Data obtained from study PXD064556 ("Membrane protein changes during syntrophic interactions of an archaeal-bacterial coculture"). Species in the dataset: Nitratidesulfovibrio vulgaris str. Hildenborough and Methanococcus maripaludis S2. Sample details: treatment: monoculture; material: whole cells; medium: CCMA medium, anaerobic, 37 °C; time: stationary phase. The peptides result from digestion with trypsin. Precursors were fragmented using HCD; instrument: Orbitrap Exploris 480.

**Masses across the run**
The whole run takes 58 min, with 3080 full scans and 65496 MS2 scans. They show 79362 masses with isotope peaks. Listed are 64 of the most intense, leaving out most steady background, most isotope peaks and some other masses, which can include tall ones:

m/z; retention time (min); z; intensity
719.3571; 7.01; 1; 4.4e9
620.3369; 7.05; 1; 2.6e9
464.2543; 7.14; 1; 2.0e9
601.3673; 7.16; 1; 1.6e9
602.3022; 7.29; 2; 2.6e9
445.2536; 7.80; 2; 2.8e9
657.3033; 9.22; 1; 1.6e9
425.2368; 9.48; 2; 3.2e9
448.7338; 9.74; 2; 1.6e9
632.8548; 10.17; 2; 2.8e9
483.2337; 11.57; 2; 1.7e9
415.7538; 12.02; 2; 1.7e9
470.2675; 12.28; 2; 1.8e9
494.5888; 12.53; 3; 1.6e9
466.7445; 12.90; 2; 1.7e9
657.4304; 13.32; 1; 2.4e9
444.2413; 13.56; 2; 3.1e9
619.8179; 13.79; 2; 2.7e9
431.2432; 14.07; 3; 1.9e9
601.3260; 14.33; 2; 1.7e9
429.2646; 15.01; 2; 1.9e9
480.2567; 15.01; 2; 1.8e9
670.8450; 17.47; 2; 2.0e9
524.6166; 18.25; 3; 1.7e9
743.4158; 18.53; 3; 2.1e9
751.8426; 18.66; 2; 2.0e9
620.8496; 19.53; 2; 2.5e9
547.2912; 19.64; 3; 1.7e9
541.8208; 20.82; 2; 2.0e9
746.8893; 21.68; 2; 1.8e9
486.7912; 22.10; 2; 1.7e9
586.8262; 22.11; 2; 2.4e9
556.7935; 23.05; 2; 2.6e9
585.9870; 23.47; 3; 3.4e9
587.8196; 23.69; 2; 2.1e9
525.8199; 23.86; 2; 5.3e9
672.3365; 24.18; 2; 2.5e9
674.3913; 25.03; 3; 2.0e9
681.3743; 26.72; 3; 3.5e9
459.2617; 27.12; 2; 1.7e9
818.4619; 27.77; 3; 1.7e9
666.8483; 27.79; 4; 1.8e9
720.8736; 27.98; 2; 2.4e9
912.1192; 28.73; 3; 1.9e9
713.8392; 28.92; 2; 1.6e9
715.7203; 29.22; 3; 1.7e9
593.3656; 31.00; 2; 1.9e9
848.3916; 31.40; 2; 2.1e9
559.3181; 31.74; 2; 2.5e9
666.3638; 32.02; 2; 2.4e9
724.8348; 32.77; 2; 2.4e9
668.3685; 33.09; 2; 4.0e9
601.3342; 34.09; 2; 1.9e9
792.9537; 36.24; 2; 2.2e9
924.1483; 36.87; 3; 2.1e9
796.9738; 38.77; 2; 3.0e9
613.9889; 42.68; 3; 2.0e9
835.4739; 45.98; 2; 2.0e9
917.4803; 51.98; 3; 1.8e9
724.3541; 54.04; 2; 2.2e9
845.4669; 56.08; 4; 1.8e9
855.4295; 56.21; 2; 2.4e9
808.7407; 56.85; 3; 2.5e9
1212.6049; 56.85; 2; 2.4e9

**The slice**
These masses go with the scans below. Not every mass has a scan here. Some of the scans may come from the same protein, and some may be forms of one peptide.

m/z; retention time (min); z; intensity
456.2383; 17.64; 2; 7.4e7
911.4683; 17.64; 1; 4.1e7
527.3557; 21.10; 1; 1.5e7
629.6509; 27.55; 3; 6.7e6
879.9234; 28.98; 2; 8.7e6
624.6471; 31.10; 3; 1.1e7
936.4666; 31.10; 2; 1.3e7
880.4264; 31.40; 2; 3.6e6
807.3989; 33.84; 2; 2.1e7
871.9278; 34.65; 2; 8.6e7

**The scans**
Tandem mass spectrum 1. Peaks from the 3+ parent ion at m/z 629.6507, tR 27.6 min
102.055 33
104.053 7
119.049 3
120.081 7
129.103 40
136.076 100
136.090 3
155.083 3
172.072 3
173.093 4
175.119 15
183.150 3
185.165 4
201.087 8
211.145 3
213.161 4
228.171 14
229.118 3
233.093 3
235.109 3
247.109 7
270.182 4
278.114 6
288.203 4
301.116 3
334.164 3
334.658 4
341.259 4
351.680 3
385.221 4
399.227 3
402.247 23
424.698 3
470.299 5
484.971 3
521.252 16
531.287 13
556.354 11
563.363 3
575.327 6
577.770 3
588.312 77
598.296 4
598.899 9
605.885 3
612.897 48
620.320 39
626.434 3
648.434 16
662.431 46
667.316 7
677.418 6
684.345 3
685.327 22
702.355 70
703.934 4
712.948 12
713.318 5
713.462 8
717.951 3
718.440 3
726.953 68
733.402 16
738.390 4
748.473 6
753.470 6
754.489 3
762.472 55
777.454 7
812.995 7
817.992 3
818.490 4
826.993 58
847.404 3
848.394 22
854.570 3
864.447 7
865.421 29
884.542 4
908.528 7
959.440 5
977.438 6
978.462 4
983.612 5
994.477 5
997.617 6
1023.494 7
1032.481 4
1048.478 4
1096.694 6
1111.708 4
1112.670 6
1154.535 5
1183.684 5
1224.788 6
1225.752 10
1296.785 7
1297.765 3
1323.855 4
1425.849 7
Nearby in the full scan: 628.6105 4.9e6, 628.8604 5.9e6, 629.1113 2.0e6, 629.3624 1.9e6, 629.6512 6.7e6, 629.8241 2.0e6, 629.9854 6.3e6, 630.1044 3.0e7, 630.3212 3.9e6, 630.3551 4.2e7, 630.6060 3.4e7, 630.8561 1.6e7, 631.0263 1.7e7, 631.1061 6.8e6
Peak annotations: 175.119 y(1) +R; 521.252 y(4) +NMT; 620.320 y(5) +V; 733.402 y(6) +I; 864.447 y(7) +M; 228.171 b(2) +KV; 575.327 b(5) +M(+15.99)SI; 738.390 b(6) +Y; 1023.494 b(9) +NGN; 1154.535 b(10) +M; 577.770 b(10)^2; 211.145 b(2)-NH3; 848.394 b(15)-NH3^2; 104.053 imm(M); 136.076 imm(Y)
Best candidate: KVM(+15.99)SIYNGNMIVNMTR (0.99)
Apparently also in the isolation window: VKIEKRPLFLVEAEYNGENLR [z=4] - 288.203 y(2); 341.259 b(3); 402.247 y(3); 470.299 b(4); 531.287 y(4); 588.312 y(5); 702.355 y(6); 865.421 y(7); 1111.708 b(9); 1224.788 b(10); 1323.855 b(11)

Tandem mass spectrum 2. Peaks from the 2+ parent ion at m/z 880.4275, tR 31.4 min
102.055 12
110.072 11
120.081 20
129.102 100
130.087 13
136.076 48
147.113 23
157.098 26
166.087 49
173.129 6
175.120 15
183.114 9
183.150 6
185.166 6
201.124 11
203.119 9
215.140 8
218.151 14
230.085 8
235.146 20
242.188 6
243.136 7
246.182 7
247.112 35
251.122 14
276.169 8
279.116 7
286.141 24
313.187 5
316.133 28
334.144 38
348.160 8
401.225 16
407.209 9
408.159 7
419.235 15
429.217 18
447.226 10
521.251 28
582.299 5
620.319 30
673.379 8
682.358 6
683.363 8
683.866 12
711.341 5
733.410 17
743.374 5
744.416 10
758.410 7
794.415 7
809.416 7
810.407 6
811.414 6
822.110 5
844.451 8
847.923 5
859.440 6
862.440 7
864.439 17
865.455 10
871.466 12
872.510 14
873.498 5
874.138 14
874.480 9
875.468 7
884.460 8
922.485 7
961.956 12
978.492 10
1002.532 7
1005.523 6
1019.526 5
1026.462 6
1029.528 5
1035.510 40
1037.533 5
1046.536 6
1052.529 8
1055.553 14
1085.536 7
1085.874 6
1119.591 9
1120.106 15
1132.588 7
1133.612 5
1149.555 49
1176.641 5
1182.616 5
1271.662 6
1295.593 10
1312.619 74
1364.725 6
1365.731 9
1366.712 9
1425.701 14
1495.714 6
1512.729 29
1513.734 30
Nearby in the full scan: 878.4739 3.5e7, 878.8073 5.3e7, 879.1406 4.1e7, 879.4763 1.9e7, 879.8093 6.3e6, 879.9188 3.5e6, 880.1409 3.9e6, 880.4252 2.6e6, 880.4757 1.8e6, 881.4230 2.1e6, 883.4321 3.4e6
Peak annotations: 175.120 y(1) +R; 276.169 y(2) +T; 407.209 y(3) +M; 521.251 y(4) +N; 620.319 y(5) +V; 733.410 y(6) +I; 864.439 y(7) +M; 978.492 y(8) +N; 1035.510 y(9) +G; 1149.555 y(10) +N; 1312.619 y(11) +Y; 1425.701 y(12) +I; 1512.729 y(13) +S; 247.112 b(2) +VM(+15.99); 334.144 b(3) +S; 447.226 b(4) +I; 1295.593 y(11)-NH3; 1495.714 y(13)-NH3; 183.114 b(2)-CH4SO; 316.133 b(3)-H2O; 429.217 b(4)-H2O; 419.235 a(4); 847.923 precursor-CH4SO^2; 348.160 int M(+15.99)SI; 136.076 imm(Y); 1513.734 y(13)+i
Best candidate: VM(+15.99)SIYNGNMIVNMTR as its M+1 isotope (0.99)

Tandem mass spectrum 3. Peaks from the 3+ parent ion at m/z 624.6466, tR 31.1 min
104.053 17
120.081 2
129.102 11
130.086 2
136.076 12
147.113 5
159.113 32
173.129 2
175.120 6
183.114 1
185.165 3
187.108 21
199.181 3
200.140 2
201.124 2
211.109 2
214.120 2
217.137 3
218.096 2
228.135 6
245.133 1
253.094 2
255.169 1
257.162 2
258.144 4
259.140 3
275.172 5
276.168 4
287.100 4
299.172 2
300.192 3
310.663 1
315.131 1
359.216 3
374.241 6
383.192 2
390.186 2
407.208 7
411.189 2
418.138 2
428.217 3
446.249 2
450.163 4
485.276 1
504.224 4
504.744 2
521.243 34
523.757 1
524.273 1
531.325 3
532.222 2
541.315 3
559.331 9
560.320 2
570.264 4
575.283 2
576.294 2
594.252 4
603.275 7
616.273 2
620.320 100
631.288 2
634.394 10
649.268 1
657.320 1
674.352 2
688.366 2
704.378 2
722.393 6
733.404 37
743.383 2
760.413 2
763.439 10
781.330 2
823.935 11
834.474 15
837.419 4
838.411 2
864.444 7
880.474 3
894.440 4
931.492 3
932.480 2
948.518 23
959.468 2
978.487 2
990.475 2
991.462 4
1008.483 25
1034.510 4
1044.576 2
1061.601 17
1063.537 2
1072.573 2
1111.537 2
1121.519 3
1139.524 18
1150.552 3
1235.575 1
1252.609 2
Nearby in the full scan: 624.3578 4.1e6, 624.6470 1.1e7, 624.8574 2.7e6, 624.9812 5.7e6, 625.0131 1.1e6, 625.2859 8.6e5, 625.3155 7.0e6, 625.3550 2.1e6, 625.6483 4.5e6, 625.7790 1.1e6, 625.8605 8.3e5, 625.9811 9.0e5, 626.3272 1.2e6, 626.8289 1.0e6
Against scan 1, this peptide measures about 15.01 Da lighter. Recurring here: that scan's y(1), y(5), y(6) and y(7). Moved by the same mass, divided by the ion's charge: that scan's b(9) to 1008.483, b(10) to 1139.524, b(10)^2 to 570.264.
Peak annotations: 175.120 y(1) +R; 276.168 y(2) +T; 407.208 y(3) +M; 620.320 y(5) +VN; 310.663 y(5)^2; 733.404 y(6) +I; 864.444 y(7) +M; 978.487 y(8) +N; 359.216 b(3) +KVM; 446.249 b(4) +S; 559.331 b(5) +I; 722.393 b(6) +Y; 837.419 b(7) +N(+0.98); 894.440 b(8) +G; 1008.483 b(9) +N; 504.744 b(9)^2; 1139.524 b(10) +M; 570.264 b(10)^2; 1252.609 b(11) +I; 259.140 y(2)-NH3; 390.186 y(3)-NH3; 504.224 y(4)-NH3; 541.315 b(5)-H2O; 704.378 b(6)-H2O; 990.475 b(9)-H2O; 991.462 b(9)-NH3; 1121.519 b(10)-H2O; 1235.575 b(11)-NH3; 1111.537 a(10); 173.129 int SI-CO; 183.114 int SI-H2O; 201.124 int SI; 214.120 int VN; 217.137 int MI-CO; 245.133 int MI; 287.100 int N(+0.98)GN; 418.138 int N(+0.98)GNM; 450.163 int YN(+0.98)GN; 104.053 imm(M); 136.076 imm(Y)
Best candidate: KVMSIYN(+0.98)GNMIVNMTR (0.99)

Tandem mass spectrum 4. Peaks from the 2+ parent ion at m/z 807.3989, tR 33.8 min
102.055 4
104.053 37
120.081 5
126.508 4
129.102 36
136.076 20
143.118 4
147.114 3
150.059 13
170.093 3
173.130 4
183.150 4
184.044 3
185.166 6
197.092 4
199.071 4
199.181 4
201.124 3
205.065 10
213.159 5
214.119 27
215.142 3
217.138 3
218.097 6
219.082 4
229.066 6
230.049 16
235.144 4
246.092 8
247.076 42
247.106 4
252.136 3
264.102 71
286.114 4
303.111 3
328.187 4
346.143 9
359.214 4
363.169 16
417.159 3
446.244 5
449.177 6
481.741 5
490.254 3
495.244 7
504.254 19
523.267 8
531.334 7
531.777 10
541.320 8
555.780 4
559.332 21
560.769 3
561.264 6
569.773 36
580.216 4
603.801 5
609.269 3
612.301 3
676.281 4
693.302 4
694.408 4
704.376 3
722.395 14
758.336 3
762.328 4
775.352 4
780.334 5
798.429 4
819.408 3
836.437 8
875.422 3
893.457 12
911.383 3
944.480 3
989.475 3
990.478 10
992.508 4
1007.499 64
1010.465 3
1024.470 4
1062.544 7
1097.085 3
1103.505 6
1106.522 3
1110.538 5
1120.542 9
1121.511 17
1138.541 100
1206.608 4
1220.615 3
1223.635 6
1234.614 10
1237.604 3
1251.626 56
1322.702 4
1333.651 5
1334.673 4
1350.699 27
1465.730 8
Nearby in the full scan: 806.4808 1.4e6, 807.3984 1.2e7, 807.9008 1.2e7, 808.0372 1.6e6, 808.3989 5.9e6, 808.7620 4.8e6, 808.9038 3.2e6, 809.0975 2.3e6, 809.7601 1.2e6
Compared with scan 3, this peptide measures about 258.13 Da lighter. Recurring here: that scan's b(3), b(4), b(5) and b(6).
Peak annotations: 150.059 y(1) +M; 264.102 y(2) +N; 363.169 y(3) +V; 359.214 b(3) +KVM; 446.244 b(4) +S; 559.332 b(5) +I; 722.395 b(6) +Y; 836.437 b(7) +N; 893.457 b(8) +G; 1007.499 b(9) +N; 504.254 b(9)^2; 1138.541 b(10) +M; 569.773 b(10)^2; 1251.626 b(11) +I; 1350.699 b(12) +V; 246.092 y(2)-H2O; 247.076 y(2)-NH3; 346.143 y(3)-NH3; 541.320 b(5)-H2O; 704.376 b(6)-H2O; 819.408 b(7)-NH3; 990.478 b(9)-NH3; 495.244 b(9)-H2O^2; 1120.542 b(10)-H2O; 1121.511 b(10)-NH3; 560.769 b(10)-H2O^2; 561.264 b(10)-NH3^2; 531.334 a(5); 1223.635 a(11); 1322.702 a(12); 173.130 int SI-CO; 185.166 int IV-CO; 201.124 int SI; 213.159 int IV; 214.119 int VN; 219.082 int MS; 286.114 int NGN; 303.111 int GNM; 417.159 int NGNM; 449.177 int YNGN; 104.053 imm(M); 136.076 imm(Y)
Best candidate: KVMSIYNGNMIVNM (0.99)

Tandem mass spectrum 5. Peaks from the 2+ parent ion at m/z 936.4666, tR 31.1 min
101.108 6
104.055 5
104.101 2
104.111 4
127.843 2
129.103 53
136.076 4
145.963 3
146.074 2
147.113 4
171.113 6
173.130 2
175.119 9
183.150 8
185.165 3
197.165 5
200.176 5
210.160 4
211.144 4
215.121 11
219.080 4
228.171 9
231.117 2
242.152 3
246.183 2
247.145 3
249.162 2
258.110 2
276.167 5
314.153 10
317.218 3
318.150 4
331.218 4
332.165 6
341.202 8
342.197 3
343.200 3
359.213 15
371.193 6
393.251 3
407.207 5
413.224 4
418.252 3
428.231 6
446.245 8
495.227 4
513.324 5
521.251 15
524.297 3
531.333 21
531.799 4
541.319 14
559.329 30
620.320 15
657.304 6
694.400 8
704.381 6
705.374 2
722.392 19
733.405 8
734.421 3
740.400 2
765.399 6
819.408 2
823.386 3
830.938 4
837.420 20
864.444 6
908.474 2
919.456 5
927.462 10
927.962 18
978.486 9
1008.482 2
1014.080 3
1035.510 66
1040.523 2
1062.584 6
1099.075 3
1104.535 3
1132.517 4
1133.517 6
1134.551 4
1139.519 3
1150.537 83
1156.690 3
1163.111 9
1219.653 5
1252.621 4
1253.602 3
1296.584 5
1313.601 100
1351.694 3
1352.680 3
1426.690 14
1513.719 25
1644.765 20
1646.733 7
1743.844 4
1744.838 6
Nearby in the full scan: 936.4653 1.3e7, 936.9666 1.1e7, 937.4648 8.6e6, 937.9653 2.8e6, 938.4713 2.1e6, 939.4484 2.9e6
The same neutral mass as scan 3, in a different charge state and at about the same time. Recurring here: scan 3's b(10), y(1), y(2), y(3), y(5), y(6), y(7) and y(8).
Peak annotations: 175.119 y(1) +R; 276.167 y(2) +T; 407.207 y(3) +M; 521.251 y(4) +N; 620.320 y(5) +V; 733.405 y(6) +I; 864.444 y(7) +M; 978.486 y(8) +N; 1035.510 y(9) +G; 1150.537 y(10) +N(+0.98); 1313.601 y(11) +Y; 657.304 y(11)^2; 1426.690 y(12) +I; 1513.719 y(13) +S; 1644.765 y(14) +M; 228.171 b(2) +KV; 359.213 b(3) +M; 446.245 b(4) +S; 559.329 b(5) +I; 722.392 b(6) +Y; 837.420 b(7) +N(+0.98); 1008.482 b(9) +GN; 1139.519 b(10) +M; 1132.517 y(10)-H2O; 1133.517 y(10)-NH3; 1296.584 y(11)-NH3; 210.160 b(2)-H2O; 211.144 b(2)-NH3; 341.202 b(3)-H2O; 428.231 b(4)-H2O; 541.319 b(5)-H2O; 704.381 b(6)-H2O; 819.408 b(7)-H2O; 101.108 a(1); 200.176 a(2); 331.218 a(3); 418.252 a(4); 531.333 a(5); 694.400 a(6); 927.462 precursor-H2O^2; 219.080 int MS; 231.117 int VM; 314.153 int MSI-H2O; 318.150 int VMS; 332.165 int MSI; 495.227 int MSIY; 104.055 imm(M); 136.076 imm(Y); 927.962 precursor-H2O^2+i
Best candidate: KVMSIYN(+0.98)GNMIVNMTR (0.99)

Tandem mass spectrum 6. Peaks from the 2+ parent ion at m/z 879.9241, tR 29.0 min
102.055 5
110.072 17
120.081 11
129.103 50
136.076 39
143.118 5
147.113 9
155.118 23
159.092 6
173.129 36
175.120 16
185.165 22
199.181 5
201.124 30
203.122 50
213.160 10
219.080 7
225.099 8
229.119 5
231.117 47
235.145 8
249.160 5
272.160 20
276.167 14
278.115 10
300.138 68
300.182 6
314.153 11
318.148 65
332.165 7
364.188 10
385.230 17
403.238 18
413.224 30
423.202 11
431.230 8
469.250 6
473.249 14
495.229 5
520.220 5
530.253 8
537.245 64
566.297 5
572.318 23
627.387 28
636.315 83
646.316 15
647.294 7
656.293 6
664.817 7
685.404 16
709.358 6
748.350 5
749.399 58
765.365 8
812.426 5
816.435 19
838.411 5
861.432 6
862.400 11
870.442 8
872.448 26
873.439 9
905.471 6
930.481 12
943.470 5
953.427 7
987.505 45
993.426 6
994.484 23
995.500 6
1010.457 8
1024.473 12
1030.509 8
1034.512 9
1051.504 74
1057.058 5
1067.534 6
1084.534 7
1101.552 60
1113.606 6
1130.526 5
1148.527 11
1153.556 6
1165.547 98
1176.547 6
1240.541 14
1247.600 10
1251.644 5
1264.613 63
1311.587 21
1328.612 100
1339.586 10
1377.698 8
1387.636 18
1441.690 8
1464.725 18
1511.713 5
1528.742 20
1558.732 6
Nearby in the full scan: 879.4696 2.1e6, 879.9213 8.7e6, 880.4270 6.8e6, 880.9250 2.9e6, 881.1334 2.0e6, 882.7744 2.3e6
Peak annotations: 175.120 y(1) +R; 276.167 y(2) +T; 423.202 y(3) +M(+15.99); 537.245 y(4) +N; 636.315 y(5) +V; 749.399 y(6) +I; 994.484 y(8) +NM; 1051.504 y(9) +G; 1165.547 y(10) +N; 1328.612 y(11) +Y; 664.817 y(11)^2; 1441.690 y(12) +I; 1528.742 y(13) +S; 231.117 b(2) +VM; 318.148 b(3) +S; 431.230 b(4) +I; 765.365 b(7) +YNG; 1010.457 b(9) +NM; 473.249 y(4)-CH4SO; 520.220 y(4)-NH3; 572.318 y(5)-CH4SO; 685.404 y(6)-CH4SO; 930.481 y(8)-CH4SO; 987.505 y(9)-CH4SO; 1101.552 y(10)-CH4SO; 1148.527 y(10)-NH3; 1264.613 y(11)-CH4SO; 1311.587 y(11)-NH3; 656.293 y(11)-NH3^2; 1377.698 y(12)-CH4SO; 1464.725 y(13)-CH4SO; 1511.713 y(13)-NH3; 300.138 b(3)-H2O; 413.224 b(4)-H2O; 993.426 b(9)-NH3; 203.122 a(2); 403.238 a(4); 173.129 int SI-CO; 185.165 int IV-CO; 201.124 int SI; 213.160 int IV; 219.080 int MS; 278.115 int YN; 314.153 int MSI-H2O; 332.165 int MSI; 364.188 int SIY; 495.229 int MSIY; 136.076 imm(Y)
Best candidate: VMSIYNGNMIVNM(+15.99)TR (0.99)

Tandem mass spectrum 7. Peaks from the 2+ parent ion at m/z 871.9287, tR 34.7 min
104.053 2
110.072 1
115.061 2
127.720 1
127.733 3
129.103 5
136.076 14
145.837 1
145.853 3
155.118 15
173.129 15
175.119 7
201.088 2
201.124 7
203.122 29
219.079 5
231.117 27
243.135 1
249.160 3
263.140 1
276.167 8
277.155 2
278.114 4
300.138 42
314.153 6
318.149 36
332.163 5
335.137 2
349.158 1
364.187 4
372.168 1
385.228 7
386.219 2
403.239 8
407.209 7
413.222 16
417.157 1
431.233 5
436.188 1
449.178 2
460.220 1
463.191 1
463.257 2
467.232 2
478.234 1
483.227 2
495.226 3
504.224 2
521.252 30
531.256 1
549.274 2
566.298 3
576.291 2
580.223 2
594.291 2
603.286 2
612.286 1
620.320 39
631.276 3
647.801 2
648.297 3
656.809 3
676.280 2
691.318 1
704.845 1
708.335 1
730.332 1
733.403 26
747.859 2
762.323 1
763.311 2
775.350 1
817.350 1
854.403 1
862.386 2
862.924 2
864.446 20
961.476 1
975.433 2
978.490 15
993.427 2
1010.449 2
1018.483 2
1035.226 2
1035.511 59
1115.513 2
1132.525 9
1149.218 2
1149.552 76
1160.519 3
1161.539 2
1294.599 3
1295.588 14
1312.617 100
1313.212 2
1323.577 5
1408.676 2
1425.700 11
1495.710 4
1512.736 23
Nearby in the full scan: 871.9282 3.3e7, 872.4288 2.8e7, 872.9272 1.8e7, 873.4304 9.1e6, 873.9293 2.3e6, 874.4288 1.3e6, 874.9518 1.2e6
Compared with scan 6, this peptide measures about 15.99 Da lighter. Shared peaks include that scan's b(2), b(3), b(4), b(9), y(1) and y(2). Shifted by that mass: scan 6's y(3) to 407.209, y(4) to 521.252, y(5) to 620.320, y(6) to 733.403, y(8) to 978.490.
Peak annotations: 175.119 y(1) +R; 276.167 y(2) +T; 407.209 y(3) +M; 521.252 y(4) +N; 620.320 y(5) +V; 733.403 y(6) +I; 864.446 y(7) +M; 978.490 y(8) +N; 1035.511 y(9) +G; 1149.552 y(10) +N; 1312.617 y(11) +Y; 656.809 y(11)^2; 1425.700 y(12) +I; 1512.736 y(13) +S; 231.117 b(2) +VM; 318.149 b(3) +S; 431.233 b(4) +I; 594.291 b(5) +Y; 708.335 b(6) +N; 1010.449 b(9) +GNM; 504.224 y(4)-NH3; 1018.483 y(9)-NH3; 1132.525 y(10)-NH3; 1294.599 y(11)-H2O; 1295.588 y(11)-NH3; 647.801 y(11)-H2O^2; 648.297 y(11)-NH3^2; 1408.676 y(12)-NH3; 704.845 y(12)-NH3^2; 1495.710 y(13)-NH3; 747.859 y(13)-H2O^2; 300.138 b(3)-H2O; 413.222 b(4)-H2O; 576.291 b(5)-H2O; 691.318 b(6)-NH3; 862.386 b(8)-NH3; 993.427 b(9)-NH3; 203.122 a(2); 403.239 a(4); 566.298 a(5); 862.924 precursor-H2O^2; 173.129 int SI-CO; 201.124 int SI; 219.079 int MS; 249.160 int IY-CO; 277.155 int IY; 278.114 int YN; 314.153 int MSI-H2O; 332.163 int MSI; 335.137 int YNG; 364.187 int SIY; 417.157 int NGNM; 449.178 int YNGN; 478.234 int SIYN; 495.226 int MSIY; 104.053 imm(M); 136.076 imm(Y)
Best candidate: VMSIYNGNMIVNMTR (0.99)

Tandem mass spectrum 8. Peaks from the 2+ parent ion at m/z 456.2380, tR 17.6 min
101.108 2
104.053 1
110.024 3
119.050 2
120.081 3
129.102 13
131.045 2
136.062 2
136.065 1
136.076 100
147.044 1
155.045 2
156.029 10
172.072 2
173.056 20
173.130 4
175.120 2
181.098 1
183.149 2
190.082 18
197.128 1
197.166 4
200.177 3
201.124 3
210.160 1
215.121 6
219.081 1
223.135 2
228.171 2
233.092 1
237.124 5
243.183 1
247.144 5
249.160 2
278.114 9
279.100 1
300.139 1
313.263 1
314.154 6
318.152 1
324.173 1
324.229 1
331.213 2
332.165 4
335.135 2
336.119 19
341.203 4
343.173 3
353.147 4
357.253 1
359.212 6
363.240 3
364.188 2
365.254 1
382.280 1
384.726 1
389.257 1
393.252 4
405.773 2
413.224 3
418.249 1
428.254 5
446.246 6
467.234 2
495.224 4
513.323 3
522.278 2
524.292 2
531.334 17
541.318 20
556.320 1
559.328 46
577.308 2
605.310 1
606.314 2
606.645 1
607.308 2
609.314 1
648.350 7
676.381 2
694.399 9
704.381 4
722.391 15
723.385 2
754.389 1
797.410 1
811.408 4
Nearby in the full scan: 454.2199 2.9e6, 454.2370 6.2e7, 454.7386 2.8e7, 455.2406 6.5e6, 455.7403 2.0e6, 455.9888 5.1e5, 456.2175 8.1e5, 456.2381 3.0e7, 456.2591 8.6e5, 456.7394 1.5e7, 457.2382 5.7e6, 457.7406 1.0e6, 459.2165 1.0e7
Relative to scan 4, the neutral mass is about 702.32 Da lighter. Recurring here: that scan's b(3), b(4), b(5) and b(6).
Peak annotations: 190.082 y(2) +NG; 353.147 y(3) +Y; 228.171 b(2) +KV; 359.212 b(3) +M; 446.246 b(4) +S; 559.328 b(5) +I; 722.391 b(6) +Y; 172.072 y(2)-H2O; 173.056 y(2)-NH3; 335.135 y(3)-H2O; 336.119 y(3)-NH3; 210.160 b(2)-H2O; 341.203 b(3)-H2O; 541.318 b(5)-H2O; 704.381 b(6)-H2O; 101.108 a(1); 200.177 a(2); 331.213 a(3); 418.249 a(4); 531.334 a(5); 694.399 a(6); 173.130 int SI-CO; 201.124 int SI; 219.081 int MS; 278.114 int YN; 314.154 int MSI-H2O; 332.165 int MSI; 364.188 int SIY; 104.053 imm(M); 136.076 imm(Y)
Best candidate: KVMSIYNG (0.95)

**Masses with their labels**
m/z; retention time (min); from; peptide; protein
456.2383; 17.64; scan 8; KVMSIYNG; fusA
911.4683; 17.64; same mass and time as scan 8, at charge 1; KVMSIYNG; fusA
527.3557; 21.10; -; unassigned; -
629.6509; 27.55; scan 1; KVM(+15.99)SIYNGNMIVNMTR; fusA
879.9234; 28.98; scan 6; VMSIYNGNMIVNM(+15.99)TR; fusA
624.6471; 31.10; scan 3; KVMSIYN(+0.98)GNMIVNMTR; fusA
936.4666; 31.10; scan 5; KVMSIYN(+0.98)GNMIVNMTR; fusA
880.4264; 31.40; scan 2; VM(+15.99)SIYNGNMIVNMTR as its M+1 isotope; fusA
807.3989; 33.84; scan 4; KVMSIYNGNMIVNM; fusA
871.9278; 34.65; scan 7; VMSIYNGNMIVNMTR; fusA

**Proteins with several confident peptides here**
- Scans 1, 2, 3, 4, 5, 6, 7 and 8: 4 peptides of Elongation factor 2 (fusA, Q6LXI2). These scans cover residues 540-555 of its 727 residues.